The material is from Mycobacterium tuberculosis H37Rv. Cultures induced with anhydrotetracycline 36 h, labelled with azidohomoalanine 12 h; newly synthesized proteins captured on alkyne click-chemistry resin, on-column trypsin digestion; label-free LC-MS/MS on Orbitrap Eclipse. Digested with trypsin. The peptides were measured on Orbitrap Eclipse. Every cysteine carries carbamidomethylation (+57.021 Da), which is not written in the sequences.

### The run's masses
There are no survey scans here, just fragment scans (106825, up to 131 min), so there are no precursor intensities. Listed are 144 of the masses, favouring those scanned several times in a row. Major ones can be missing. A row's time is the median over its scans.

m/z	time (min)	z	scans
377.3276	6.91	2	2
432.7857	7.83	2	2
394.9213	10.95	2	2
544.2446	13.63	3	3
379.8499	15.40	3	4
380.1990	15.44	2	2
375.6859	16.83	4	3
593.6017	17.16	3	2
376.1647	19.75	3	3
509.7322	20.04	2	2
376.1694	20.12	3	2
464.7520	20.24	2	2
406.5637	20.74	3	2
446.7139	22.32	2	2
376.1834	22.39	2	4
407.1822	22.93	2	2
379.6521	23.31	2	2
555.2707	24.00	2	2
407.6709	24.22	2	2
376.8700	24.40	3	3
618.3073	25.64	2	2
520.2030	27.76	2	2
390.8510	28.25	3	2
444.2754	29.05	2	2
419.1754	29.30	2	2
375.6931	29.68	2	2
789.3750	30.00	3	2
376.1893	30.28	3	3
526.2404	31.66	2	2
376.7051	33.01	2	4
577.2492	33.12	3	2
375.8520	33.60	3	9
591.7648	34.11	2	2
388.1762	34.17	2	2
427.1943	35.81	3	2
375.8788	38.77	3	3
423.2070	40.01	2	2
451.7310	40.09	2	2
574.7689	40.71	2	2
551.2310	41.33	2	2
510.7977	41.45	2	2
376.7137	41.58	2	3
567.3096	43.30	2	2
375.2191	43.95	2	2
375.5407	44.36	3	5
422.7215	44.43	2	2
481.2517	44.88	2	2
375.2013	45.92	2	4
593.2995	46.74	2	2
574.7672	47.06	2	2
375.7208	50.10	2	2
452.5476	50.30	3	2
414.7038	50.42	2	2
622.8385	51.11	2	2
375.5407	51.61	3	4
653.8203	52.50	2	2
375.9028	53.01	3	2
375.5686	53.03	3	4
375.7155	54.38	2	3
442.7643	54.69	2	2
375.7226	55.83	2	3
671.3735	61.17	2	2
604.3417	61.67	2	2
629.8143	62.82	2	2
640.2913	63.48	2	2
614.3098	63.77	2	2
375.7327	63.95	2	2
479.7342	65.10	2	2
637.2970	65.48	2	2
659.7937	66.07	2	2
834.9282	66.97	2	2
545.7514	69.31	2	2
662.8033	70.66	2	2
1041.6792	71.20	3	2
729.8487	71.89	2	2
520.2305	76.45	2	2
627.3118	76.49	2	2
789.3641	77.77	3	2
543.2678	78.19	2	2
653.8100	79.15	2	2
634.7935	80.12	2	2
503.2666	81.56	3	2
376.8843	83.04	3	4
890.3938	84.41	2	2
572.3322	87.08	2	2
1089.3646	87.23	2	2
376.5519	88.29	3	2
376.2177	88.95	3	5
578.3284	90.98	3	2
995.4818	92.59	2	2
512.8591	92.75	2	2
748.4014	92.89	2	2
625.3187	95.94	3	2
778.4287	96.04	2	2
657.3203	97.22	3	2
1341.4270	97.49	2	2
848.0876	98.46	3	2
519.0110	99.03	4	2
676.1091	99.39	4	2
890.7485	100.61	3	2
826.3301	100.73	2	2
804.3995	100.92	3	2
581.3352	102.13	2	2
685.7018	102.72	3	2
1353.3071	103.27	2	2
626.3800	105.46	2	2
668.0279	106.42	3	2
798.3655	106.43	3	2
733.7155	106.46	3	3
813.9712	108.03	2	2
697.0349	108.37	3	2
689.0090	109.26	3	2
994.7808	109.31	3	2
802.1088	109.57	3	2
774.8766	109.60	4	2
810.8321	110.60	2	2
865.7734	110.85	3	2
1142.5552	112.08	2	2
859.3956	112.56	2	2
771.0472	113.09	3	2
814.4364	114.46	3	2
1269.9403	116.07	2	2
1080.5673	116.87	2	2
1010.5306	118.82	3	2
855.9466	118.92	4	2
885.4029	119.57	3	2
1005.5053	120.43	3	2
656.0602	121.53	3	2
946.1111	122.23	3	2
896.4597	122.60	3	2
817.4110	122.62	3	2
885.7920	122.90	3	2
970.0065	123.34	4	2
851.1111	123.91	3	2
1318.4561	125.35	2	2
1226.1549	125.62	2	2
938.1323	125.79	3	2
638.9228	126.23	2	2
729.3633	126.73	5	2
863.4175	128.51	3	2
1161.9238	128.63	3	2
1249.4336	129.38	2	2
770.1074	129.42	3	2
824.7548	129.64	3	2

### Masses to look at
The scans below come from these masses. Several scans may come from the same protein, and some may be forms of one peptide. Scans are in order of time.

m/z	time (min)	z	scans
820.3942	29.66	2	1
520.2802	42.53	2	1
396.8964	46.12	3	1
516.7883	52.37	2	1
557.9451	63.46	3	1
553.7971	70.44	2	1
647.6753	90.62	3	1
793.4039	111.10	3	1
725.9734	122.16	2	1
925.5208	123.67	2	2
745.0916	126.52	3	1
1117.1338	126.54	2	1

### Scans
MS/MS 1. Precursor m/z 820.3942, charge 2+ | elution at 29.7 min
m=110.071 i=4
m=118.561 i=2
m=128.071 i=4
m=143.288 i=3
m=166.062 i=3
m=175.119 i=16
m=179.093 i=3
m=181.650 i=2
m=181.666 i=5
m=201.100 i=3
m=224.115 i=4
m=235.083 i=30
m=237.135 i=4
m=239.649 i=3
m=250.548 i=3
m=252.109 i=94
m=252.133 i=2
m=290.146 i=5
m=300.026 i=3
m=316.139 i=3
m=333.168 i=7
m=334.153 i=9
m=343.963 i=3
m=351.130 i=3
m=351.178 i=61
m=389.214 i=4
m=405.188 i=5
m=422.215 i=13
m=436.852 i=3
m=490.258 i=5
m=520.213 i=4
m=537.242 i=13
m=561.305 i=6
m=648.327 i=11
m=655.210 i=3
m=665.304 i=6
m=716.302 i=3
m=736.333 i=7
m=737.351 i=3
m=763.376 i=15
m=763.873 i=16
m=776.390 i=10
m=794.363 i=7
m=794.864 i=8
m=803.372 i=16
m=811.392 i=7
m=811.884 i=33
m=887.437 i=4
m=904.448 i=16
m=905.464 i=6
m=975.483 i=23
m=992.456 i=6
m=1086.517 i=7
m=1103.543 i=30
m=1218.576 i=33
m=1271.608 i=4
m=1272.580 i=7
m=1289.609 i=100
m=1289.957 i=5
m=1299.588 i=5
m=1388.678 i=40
Putative peptide: NHVADQAQQSATVDR
Reliability: 99%
Assignments: 110.071 imm. H, 175.119 y1+, 224.115 a2+, 235.083 b2-NH3+, 237.135 internal HV, 252.109 b2+, 290.146 y2+, 333.168 b3-H2O+, 334.153 b3-NH3+, 351.178 b3+, 389.214 y3+, 405.188 b4-NH3+, 422.215 b4+, 490.258 y4+, 520.213 b5-NH3+, 537.242 b5+, 561.305 y5+, 648.327 y6+, 665.304 b6+, 736.333 b7+, 763.376 y14++, 763.873 y14++ isotope, 776.390 y7+, 811.392 precursor-H2O++, 811.884 precursor-NH3++, 904.448 y8+, 975.483 y9+, 992.456 b9+, 1086.517 y10-NH3+, 1103.543 y10+, 1218.576 y11+, 1271.608 y12-H2O+, 1272.580 y12-NH3+, 1289.609 y12+, 1388.678 y13+

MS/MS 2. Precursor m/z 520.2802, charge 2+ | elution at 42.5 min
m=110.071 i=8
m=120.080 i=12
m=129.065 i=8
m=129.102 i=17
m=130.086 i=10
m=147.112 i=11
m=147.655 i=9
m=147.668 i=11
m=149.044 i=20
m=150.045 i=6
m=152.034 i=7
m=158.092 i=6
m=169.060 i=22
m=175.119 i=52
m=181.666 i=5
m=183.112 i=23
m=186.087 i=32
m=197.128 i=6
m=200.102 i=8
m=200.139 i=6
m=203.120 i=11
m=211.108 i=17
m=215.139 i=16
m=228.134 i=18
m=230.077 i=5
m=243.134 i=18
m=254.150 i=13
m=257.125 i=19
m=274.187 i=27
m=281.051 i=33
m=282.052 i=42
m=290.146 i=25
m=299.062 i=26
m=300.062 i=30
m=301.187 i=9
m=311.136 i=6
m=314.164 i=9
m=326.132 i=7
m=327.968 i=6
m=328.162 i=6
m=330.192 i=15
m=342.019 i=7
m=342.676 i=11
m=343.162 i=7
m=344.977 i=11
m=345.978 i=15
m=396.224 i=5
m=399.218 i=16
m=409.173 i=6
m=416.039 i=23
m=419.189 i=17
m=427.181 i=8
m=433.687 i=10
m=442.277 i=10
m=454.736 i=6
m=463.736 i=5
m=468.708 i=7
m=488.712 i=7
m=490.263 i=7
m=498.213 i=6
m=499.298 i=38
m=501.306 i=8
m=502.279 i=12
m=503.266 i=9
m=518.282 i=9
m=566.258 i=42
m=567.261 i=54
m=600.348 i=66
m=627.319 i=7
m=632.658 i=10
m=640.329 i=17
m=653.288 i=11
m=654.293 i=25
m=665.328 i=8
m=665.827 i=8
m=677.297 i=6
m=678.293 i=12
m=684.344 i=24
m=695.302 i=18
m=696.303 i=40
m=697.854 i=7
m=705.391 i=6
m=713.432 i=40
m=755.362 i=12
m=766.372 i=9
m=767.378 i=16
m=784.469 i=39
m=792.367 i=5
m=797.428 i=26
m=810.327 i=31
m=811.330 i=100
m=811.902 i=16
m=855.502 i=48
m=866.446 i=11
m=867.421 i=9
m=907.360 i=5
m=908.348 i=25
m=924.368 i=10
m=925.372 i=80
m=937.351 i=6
Putative peptide: LELGHESVR
Reliability: 90%
Assignments: 110.071 imm. H, 158.092 y1-NH3+, 175.119 y1+, 215.139 a2+, 243.134 b2+, 274.187 y2+, 314.164 y5++, 342.676 y6++, 399.218 y7++, 454.736 y8-H2O++, 463.736 y8++, 490.263 y4+, 627.319 y5+, 684.344 y6+, 766.372 b7+, 797.428 y7+
Apparently also in the isolation window: GQAALTGPVAR, charge 2, m/z 520.80; its peaks: 186.087 b2+, 257.125 b3+, 328.162 b4+, 442.277 y4+, 499.298 y5+, 600.348 y6+, 713.432 y7+, 784.469 y8+, 855.502 y9+

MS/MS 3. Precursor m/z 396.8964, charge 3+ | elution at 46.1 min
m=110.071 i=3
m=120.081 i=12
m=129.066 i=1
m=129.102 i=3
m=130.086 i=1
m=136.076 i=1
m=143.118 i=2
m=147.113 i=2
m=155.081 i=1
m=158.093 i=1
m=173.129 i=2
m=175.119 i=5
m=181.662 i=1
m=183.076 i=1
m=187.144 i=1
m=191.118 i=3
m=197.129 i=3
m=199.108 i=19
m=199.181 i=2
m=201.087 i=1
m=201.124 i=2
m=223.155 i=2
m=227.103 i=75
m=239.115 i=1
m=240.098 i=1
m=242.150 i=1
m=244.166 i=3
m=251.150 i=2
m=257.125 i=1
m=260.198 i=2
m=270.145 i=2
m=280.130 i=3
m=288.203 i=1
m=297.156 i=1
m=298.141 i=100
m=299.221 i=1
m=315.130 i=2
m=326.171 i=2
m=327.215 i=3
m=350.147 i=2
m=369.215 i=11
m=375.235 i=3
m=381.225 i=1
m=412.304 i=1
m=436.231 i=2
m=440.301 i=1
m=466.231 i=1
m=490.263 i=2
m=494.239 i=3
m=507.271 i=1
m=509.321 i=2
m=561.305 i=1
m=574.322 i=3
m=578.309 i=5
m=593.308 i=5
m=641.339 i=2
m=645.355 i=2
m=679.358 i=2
Putative peptide: RAVISTADSLR
Reliability: 90%
Assignments: 158.093 y1-NH3+, 175.119 y1+, 288.203 y2+, 299.221 a3+, 327.215 b3+, 375.235 y3+, 412.304 a4+, 440.301 b4+, 490.263 y4+, 509.321 b5-H2O+, 561.305 y5+

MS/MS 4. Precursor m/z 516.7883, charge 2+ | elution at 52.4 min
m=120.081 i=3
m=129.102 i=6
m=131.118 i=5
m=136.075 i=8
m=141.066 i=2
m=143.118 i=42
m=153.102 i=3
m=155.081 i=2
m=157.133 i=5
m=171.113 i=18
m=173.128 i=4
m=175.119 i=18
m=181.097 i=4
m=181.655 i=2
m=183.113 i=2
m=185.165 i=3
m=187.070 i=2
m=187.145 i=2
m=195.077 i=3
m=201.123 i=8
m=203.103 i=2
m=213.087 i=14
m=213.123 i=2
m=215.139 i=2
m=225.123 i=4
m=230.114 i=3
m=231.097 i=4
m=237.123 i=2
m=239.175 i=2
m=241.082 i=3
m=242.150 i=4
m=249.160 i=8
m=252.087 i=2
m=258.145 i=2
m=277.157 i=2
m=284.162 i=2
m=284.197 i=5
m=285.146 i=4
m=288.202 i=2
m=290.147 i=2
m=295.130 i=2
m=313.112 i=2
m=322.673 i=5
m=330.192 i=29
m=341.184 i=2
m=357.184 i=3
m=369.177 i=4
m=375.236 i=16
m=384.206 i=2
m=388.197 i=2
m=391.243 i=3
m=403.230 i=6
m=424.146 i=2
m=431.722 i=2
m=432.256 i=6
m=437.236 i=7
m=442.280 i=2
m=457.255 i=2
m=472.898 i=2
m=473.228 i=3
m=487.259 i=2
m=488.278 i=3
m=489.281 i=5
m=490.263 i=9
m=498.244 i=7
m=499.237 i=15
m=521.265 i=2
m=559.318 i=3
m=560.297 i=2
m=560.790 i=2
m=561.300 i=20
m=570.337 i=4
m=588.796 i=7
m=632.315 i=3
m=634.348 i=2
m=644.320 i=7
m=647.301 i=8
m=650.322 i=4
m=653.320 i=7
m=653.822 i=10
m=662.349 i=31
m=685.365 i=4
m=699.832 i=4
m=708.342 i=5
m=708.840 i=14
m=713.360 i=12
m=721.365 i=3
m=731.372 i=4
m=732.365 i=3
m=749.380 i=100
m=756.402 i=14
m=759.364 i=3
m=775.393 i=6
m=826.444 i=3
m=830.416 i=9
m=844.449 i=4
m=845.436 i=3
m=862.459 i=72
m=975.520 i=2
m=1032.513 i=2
Against scan 3, the neutral mass is about 156.11 Da lighter. Shared peaks include that scan's y1+, y2+, y3+, y4+ and y5+. Moved by the same mass: scan 3's b3+ to 171.113 (b2+ here), b4+ to 284.197 (b3+ here).
Putative peptide: AVISTADSLR
Reliability: 99%
Assignments: 143.118 a2+, 153.102 b2-H2O+, 171.113 b2+, 173.128 internal IS-CO, 175.119 y1+, 183.113 internal IS-H2O, 187.070 internal AD, 201.123 internal IS, 284.197 b3+, 288.202 y2+, 322.673 y6-H2O++, 375.236 y3+, 490.263 y4+, 561.300 y5+, 662.349 y6+, 731.372 y7-H2O+, 749.380 y7+, 844.449 y8-H2O+, 845.436 y8-NH3+, 862.459 y8+
Apparently also in the isolation window: YLADQGPLR, charge 2, m/z 516.78; its peaks: 277.157 b2+, 442.280 y4+, 570.337 y5+, 685.365 y6+, 756.402 y7+

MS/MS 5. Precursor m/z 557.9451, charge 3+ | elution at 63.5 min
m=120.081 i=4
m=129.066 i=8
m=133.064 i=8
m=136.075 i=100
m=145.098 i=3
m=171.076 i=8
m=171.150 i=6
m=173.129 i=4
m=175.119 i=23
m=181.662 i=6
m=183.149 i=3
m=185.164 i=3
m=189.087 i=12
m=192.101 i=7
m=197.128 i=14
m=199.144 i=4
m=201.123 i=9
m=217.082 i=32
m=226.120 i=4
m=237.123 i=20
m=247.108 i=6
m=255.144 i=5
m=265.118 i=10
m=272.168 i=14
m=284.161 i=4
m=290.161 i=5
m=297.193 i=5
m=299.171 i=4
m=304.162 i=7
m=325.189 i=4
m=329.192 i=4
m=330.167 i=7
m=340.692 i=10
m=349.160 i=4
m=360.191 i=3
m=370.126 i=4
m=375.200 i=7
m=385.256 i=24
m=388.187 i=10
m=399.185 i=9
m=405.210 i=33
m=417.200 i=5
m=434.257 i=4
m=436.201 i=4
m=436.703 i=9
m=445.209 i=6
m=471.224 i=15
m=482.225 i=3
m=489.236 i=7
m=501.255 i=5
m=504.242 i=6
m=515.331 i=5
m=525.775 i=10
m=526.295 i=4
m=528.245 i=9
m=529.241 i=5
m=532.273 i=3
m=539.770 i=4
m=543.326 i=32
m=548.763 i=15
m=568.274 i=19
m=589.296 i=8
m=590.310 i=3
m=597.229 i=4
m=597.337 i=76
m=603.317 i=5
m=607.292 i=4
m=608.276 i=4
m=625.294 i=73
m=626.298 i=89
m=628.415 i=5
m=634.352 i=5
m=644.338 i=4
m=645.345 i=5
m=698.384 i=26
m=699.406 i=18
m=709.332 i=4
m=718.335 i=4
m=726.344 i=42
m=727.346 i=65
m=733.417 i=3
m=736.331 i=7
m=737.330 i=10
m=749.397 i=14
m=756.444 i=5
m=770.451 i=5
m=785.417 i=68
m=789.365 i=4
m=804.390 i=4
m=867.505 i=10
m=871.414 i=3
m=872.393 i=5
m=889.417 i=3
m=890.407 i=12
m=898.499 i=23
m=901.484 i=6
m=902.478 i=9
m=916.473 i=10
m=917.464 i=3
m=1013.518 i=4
Putative peptide: IAEQLEAQADVEAER
Reliability: 90%
Assignments: 175.119 y1+, 304.162 y2+, 375.200 y3+, 504.242 y4+, 603.317 y5+, 607.292 y11-NH3++, 718.335 y6+, 789.365 y7+
Apparently also in the isolation window: TDLSTPDLPR, charge 2, m/z 557.79; its peaks: 217.082 b2+, 330.167 b3+, 385.256 y3+, 417.200 b4+, 597.337 y5+, 698.384 y6+, 785.417 y7+, 898.499 y8+

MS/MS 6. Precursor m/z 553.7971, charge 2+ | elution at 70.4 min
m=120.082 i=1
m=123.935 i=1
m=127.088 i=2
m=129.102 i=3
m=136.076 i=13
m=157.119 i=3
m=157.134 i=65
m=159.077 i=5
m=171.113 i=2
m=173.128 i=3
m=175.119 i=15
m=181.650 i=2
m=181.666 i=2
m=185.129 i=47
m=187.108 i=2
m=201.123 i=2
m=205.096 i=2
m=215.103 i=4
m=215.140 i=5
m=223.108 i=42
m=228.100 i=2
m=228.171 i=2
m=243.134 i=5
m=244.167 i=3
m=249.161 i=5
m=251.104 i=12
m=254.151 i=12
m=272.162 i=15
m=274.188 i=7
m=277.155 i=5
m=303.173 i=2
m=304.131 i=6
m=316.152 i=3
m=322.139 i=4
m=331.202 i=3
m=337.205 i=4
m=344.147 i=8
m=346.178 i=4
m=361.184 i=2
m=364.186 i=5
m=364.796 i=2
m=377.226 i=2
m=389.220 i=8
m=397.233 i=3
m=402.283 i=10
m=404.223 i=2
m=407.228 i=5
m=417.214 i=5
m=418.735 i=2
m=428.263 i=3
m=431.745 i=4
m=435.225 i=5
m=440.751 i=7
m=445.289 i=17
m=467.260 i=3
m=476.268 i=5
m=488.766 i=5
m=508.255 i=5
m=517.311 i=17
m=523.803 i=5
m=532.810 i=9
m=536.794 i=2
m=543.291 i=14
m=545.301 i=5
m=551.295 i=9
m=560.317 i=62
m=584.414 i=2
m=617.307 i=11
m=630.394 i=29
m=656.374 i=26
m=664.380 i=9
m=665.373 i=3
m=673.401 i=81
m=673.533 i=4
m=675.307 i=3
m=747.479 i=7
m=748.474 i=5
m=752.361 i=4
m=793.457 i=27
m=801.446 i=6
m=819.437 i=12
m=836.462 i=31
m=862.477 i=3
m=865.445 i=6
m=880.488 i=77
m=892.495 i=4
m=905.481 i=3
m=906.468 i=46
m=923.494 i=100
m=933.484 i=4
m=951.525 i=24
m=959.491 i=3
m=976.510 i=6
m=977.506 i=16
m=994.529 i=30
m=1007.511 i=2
Putative peptide: VDEVLFATGR
Reliability: 90%
Assignments: 120.082 imm. F, 175.119 y1+, 187.108 a2+, 215.103 b2+, 316.152 a3+, 344.147 b3+, 404.223 y4+, 551.295 y5+, 664.380 y6+, 892.495 y8+, 1007.511 y9+

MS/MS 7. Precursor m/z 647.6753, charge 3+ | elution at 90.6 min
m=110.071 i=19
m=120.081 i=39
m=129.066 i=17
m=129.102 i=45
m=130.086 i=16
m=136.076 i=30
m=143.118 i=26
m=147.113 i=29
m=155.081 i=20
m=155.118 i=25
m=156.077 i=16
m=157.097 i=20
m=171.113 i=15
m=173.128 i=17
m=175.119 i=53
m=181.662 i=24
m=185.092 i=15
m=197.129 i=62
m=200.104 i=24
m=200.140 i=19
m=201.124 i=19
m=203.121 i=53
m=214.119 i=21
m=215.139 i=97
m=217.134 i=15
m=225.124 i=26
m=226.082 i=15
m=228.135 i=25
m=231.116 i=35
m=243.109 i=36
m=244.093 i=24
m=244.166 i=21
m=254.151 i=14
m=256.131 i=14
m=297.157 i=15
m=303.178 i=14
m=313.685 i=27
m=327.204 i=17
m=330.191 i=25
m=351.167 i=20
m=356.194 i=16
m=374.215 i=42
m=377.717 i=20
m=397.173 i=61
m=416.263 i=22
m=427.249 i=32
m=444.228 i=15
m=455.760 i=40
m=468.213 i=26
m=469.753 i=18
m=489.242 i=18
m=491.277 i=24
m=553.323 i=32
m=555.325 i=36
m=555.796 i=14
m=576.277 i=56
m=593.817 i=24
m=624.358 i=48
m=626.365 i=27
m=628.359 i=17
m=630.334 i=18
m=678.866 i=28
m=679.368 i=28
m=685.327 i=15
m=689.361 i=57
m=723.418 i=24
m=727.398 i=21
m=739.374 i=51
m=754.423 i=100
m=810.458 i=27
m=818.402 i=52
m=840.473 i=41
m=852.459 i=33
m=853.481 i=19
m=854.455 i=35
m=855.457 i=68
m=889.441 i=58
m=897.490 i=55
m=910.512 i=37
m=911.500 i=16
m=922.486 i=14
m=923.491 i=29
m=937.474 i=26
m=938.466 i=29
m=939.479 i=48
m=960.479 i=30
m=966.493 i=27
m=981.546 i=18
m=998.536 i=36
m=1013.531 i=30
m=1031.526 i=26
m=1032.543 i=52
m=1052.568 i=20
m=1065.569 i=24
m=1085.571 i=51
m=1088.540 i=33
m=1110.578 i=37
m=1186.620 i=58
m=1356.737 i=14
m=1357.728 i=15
Putative peptide: RGEIVAQVGAAAELSDAQR
Reliability: 99%
Assignments: 175.119 y1+, 200.104 internal GAA, 214.119 internal AAA, 228.135 internal VGA, 303.178 y2+, 313.685 b6++, 356.194 internal AQVG, 374.215 y3+, 377.717 b7++, 427.249 b8++, 455.760 b9++, 489.242 y4+, 491.277 b10++, 555.325 b5+, 576.277 y5+, 626.365 b6+, 689.361 y6+, 754.423 b7+, 818.402 y7+, 853.481 b8+, 855.457 y17-H2O++, 889.441 y8+, 910.512 b9+, 960.479 y9+, 981.546 b10+, 1031.526 y10+, 1088.540 y11+

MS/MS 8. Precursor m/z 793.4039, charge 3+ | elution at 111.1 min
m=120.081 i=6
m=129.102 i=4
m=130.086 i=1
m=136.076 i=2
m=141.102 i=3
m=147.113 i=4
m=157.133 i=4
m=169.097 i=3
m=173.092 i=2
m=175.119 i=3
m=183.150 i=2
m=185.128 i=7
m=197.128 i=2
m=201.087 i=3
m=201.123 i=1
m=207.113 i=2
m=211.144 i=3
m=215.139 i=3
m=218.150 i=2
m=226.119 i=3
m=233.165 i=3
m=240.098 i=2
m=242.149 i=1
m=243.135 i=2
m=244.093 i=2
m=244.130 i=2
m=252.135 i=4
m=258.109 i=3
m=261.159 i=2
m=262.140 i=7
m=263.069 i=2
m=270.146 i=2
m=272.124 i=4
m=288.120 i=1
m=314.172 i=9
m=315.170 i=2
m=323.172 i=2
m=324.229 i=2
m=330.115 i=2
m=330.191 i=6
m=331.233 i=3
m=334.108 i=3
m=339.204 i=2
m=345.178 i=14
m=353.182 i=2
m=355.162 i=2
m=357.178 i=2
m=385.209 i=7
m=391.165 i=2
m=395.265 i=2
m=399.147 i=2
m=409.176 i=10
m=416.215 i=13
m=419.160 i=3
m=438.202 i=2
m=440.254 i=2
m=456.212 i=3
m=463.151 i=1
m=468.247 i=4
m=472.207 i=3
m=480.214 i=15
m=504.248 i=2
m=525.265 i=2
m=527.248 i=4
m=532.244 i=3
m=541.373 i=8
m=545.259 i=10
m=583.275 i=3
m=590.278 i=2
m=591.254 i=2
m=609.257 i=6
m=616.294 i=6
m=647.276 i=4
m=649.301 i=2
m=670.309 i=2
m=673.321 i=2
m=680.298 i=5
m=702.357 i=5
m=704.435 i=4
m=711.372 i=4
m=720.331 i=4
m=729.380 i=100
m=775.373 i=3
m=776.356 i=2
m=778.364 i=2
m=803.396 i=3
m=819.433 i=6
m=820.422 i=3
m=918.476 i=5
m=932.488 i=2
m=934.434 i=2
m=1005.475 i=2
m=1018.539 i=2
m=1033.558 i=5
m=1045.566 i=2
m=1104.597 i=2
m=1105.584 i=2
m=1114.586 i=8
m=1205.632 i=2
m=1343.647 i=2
Putative peptide: FLDQLDAMAPATADVDYPLLAK
Reliability: 90%
Assignments: 120.081 imm. F, 129.102 y1-H2O+, 130.086 y1-NH3+, 136.076 imm. Y, 147.113 y1+, 201.123 y2-NH3+, 218.150 y2+, 233.165 a2+, 261.159 b2+, 331.233 y3+, 504.248 b4+, 541.373 y5+, 704.435 y6+, 803.396 b7+, 934.434 b8+, 1005.475 b9+, 1033.558 y9+, 1104.597 y10+, 1205.632 y11+

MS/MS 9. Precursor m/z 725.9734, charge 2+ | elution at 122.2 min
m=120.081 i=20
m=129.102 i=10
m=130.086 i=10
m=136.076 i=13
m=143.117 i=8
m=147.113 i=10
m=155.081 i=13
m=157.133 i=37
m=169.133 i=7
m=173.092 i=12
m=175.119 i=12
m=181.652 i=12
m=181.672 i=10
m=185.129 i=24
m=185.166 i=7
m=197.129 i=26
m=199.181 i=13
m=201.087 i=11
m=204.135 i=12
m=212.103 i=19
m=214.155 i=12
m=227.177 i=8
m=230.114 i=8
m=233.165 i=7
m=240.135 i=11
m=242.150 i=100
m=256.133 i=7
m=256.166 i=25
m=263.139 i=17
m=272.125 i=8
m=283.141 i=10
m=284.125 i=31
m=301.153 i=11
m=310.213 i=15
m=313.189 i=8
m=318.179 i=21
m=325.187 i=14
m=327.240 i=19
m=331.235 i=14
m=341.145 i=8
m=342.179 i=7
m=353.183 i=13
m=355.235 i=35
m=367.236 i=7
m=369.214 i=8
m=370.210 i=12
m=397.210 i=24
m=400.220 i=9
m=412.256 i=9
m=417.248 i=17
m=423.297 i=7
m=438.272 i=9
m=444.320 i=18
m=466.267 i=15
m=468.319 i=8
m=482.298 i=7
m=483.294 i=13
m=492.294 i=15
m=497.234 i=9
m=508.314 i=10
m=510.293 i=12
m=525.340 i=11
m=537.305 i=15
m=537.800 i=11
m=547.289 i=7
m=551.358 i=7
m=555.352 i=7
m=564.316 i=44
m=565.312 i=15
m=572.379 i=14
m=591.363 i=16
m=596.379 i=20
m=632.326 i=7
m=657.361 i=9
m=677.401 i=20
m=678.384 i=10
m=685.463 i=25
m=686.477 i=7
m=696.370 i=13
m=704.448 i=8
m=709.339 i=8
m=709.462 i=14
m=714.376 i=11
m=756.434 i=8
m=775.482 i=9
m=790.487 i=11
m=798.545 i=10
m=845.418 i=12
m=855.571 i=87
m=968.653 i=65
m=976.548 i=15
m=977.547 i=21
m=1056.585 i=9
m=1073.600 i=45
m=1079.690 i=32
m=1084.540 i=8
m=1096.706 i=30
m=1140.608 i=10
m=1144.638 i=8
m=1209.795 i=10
Putative peptide: GALLQLGLLQLALK
Reliability: 99%
Assignments: 129.102 y1-H2O+, 130.086 y1-NH3+, 147.113 y1+, 214.155 a3+, 242.150 b3+, 313.189 internal QLA, 327.240 a4+, 331.235 y3+, 355.235 b4+, 412.256 internal LQLG, 444.320 y4+, 466.267 b5-NH3+, 468.319 internal LLQL, 483.294 b5+, 555.352 y5-NH3+, 572.379 y5+, 596.379 b6+, 685.463 y6+, 798.545 y7+, 855.571 y8+, 968.653 y9+, 1079.690 y10-NH3+, 1096.706 y10+, 1209.795 y11+
Apparently also in the isolation window: ALAAGASTAMLGSLLAGTAEAPGELIFVNGK, charge 4, m/z 726.14; its peaks: 185.129 b2+, 204.135 y2+, 256.166 b3+, 318.179 y3+, 417.248 y4+, 564.316 y5+, 677.401 y6+, 714.376 b9+, 790.487 y7+, 845.418 b10+, 976.548 y9+, 1073.600 y10+, 1144.638 y11+

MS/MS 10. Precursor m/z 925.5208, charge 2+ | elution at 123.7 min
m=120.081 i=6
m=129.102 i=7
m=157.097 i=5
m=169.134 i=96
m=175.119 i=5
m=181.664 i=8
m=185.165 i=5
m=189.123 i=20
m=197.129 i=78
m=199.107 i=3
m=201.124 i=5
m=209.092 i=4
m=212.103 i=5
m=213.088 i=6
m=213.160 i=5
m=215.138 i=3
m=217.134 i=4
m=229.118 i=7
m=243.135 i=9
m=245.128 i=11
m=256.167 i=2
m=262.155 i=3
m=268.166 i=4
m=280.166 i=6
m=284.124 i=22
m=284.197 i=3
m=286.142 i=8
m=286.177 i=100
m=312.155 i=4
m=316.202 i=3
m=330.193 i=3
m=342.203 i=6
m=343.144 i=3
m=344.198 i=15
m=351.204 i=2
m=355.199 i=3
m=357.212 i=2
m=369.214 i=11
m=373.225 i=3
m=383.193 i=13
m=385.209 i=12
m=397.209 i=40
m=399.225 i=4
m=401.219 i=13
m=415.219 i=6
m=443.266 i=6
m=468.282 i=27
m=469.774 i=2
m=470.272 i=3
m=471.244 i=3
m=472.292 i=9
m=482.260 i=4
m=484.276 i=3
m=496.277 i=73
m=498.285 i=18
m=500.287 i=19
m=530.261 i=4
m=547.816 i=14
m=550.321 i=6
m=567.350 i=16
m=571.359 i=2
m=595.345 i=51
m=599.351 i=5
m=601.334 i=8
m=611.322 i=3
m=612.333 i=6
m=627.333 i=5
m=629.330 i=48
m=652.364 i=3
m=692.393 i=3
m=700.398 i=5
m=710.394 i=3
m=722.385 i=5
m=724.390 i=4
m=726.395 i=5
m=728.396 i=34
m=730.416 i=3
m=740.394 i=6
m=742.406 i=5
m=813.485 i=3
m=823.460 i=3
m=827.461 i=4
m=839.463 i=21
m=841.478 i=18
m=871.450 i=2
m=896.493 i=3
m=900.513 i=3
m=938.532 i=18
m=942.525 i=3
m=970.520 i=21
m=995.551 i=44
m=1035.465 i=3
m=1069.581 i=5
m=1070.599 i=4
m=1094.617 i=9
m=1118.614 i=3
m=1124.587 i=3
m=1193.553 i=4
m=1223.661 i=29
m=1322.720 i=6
Putative peptide: VPDALVPFVGVEVLEPVA
Reliability: 99%
Assignments: 120.081 imm. F, 129.102 internal VG-CO, 157.097 internal VG, 169.134 a2+, 185.165 internal LV-CO, 189.123 y2+, 197.129 b2+, 201.124 internal VE-CO, 213.088 internal PD, 213.160 internal LV, 215.138 internal LE-CO, 217.134 internal PF-CO, 229.118 internal VE, 243.135 internal LE, 245.128 internal PF, 256.167 internal VGV, 268.166 y3-H2O+, 284.124 internal PDA, 284.197 internal ALV, 286.142 internal GVE, 286.177 y3+, 312.155 b3+, 342.203 internal EVL, 344.198 internal VPF, 355.199 a4+, 383.193 b4+, 385.209 internal VGVE, 397.209 y4-H2O+, 399.225 internal DALV, 401.219 internal PFVG, 415.219 y4+, 443.266 internal VPFV, 468.282 a5+, 471.244 internal EVLE, 496.277 b5+, 500.287 internal PFVGV, 567.350 a6+, 595.345 b6+, 629.330 internal PFVGVE, 692.393 b7+, 839.463 b8+, 938.532 b9+, 995.551 b10+, 1094.617 b11+, 1223.661 b12+, 1322.720 b13+

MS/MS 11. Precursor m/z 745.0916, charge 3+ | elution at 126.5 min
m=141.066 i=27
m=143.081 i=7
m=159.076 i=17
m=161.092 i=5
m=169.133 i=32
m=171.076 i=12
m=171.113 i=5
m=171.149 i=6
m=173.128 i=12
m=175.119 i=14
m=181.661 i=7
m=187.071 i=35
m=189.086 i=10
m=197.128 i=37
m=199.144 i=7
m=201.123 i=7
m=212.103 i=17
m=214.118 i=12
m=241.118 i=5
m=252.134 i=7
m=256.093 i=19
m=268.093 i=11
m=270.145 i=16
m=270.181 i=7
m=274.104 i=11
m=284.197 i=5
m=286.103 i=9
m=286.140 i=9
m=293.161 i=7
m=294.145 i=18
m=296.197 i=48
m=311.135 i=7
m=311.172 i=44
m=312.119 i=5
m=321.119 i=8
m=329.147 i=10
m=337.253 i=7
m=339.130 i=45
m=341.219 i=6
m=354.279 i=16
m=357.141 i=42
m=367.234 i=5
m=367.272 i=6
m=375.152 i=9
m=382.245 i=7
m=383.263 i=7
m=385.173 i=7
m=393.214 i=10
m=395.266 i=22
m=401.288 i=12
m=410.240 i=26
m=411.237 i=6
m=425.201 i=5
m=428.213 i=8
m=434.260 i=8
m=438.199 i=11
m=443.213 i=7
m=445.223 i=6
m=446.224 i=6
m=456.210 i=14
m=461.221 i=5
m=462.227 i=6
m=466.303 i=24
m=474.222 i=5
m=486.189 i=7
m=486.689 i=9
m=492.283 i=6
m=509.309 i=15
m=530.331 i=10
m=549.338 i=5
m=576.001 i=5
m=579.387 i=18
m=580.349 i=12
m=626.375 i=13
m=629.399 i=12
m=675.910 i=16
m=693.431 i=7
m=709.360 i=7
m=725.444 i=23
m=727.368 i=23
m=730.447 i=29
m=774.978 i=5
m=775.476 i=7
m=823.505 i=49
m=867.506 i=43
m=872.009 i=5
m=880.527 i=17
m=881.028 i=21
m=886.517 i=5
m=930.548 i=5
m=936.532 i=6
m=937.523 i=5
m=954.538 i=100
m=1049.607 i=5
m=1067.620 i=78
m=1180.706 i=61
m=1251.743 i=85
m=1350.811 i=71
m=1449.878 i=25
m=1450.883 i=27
Putative peptide: ADSTVNPVVVALLSHTVELLR
Reliability: 99%
Assignments: 159.076 a2+, 161.092 internal ST-CO, 169.133 internal PV-CO, 171.076 internal ST-H2O, 171.113 internal VA, 171.149 internal VV-CO, 173.128 internal TV-CO, 175.119 y1+, 187.071 b2+, 189.086 internal ST, 197.128 internal PV, 199.144 internal VV, 201.123 internal TV, 212.103 internal NP, 214.118 internal VN, 256.093 b3-H2O+, 270.181 internal VVA, 274.104 b3+, 284.197 internal VAL, 296.197 internal PVV, 311.172 internal VNP, 357.141 b4-H2O+, 375.152 b4+, 383.263 internal VVAL, 395.266 internal PVVV, 401.288 y3+, 410.240 internal VNPV, 434.260 y7++, 446.224 a5+, 456.210 b5-H2O+, 466.303 internal PVVVA, 474.222 b5+, 530.331 y4+, 579.387 internal PVVVAL, 626.375 y11++, 629.399 y5+, 675.910 y12++, 725.444 y13++, 730.447 y6+, 774.978 y14++, 775.476 y14++ isotope, 823.505 y15++, 867.506 y7+, 872.009 y16-NH3++, 880.527 y16++, 881.028 y16++ isotope, 936.532 y8-H2O+, 954.538 y8+, 1049.607 y9-H2O+, 1067.620 y9+, 1180.706 y10+, 1251.743 y11+, 1350.811 y12+, 1449.878 y13+, 1450.883 y13+ isotope

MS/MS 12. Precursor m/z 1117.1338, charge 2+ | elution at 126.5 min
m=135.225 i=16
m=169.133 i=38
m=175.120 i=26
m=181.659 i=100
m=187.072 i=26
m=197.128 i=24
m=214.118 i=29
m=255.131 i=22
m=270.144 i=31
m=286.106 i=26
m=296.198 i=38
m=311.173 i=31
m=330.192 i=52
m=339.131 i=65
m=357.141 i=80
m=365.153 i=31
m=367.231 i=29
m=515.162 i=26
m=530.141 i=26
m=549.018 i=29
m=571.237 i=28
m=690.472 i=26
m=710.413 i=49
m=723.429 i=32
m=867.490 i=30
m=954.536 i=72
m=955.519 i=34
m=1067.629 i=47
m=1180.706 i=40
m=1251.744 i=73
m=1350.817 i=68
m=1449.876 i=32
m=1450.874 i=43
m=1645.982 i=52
Same neutral mass as scan 11, in a different charge state and at about the same time. Shared peaks include that scan's y1+, y7+, y8+, y9+, y10+, y11+, y12+ and y13+.
Putative peptide: ADSTVNPVVVALLSHTVELLR
Reliability: 99%
Assignments: 169.133 internal PV-CO, 175.120 y1+, 187.072 b2+, 197.128 internal PV, 214.118 internal VN, 296.198 internal PVV, 311.173 internal VNP, 357.141 b4-H2O+, 571.237 b6-NH3+, 867.490 y7+, 954.536 y8+, 1067.629 y9+, 1180.706 y10+, 1251.744 y11+, 1350.817 y12+, 1449.876 y13+, 1450.874 y13+ isotope, 1645.982 y15+

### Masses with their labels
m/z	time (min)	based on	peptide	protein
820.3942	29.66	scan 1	NHVADQAQQSATVDR	atpFH
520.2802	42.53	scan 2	LELGHESVR	atpFH
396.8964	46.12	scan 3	RAVISTADSLR	serS
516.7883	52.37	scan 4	AVISTADSLR	serS
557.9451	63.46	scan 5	IAEQLEAQADVEAER	atpFH
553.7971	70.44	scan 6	VDEVLFATGR	lpdB
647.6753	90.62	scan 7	RGEIVAQVGAAAELSDAQR	atpFH
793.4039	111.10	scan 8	FLDQLDAMAPATADVDYPLLAK	atpFH
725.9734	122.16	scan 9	GALLQLGLLQLALK	serS
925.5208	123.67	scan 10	VPDALVPFVGVEVLEPVA	serS
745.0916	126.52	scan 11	ADSTVNPVVVALLSHTVELLR	atpFH
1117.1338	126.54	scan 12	ADSTVNPVVVALLSHTVELLR	atpFH

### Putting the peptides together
- Scans 1, 2, 5, 7, 8, 11 and 12: 6 peptides of ATP synthase subunit b-delta (atpFH, P9WPV3). These scans cover residues 83-97, 119-127, 135-171, 334-354 and 373-391 of its 446 residues.
- Scans 3, 4, 9 and 10: 4 peptides of Serine--tRNA ligase (serS, P9WFT7). These scans cover residues 39-49, 166-179 and 402-419 of its 419 residues.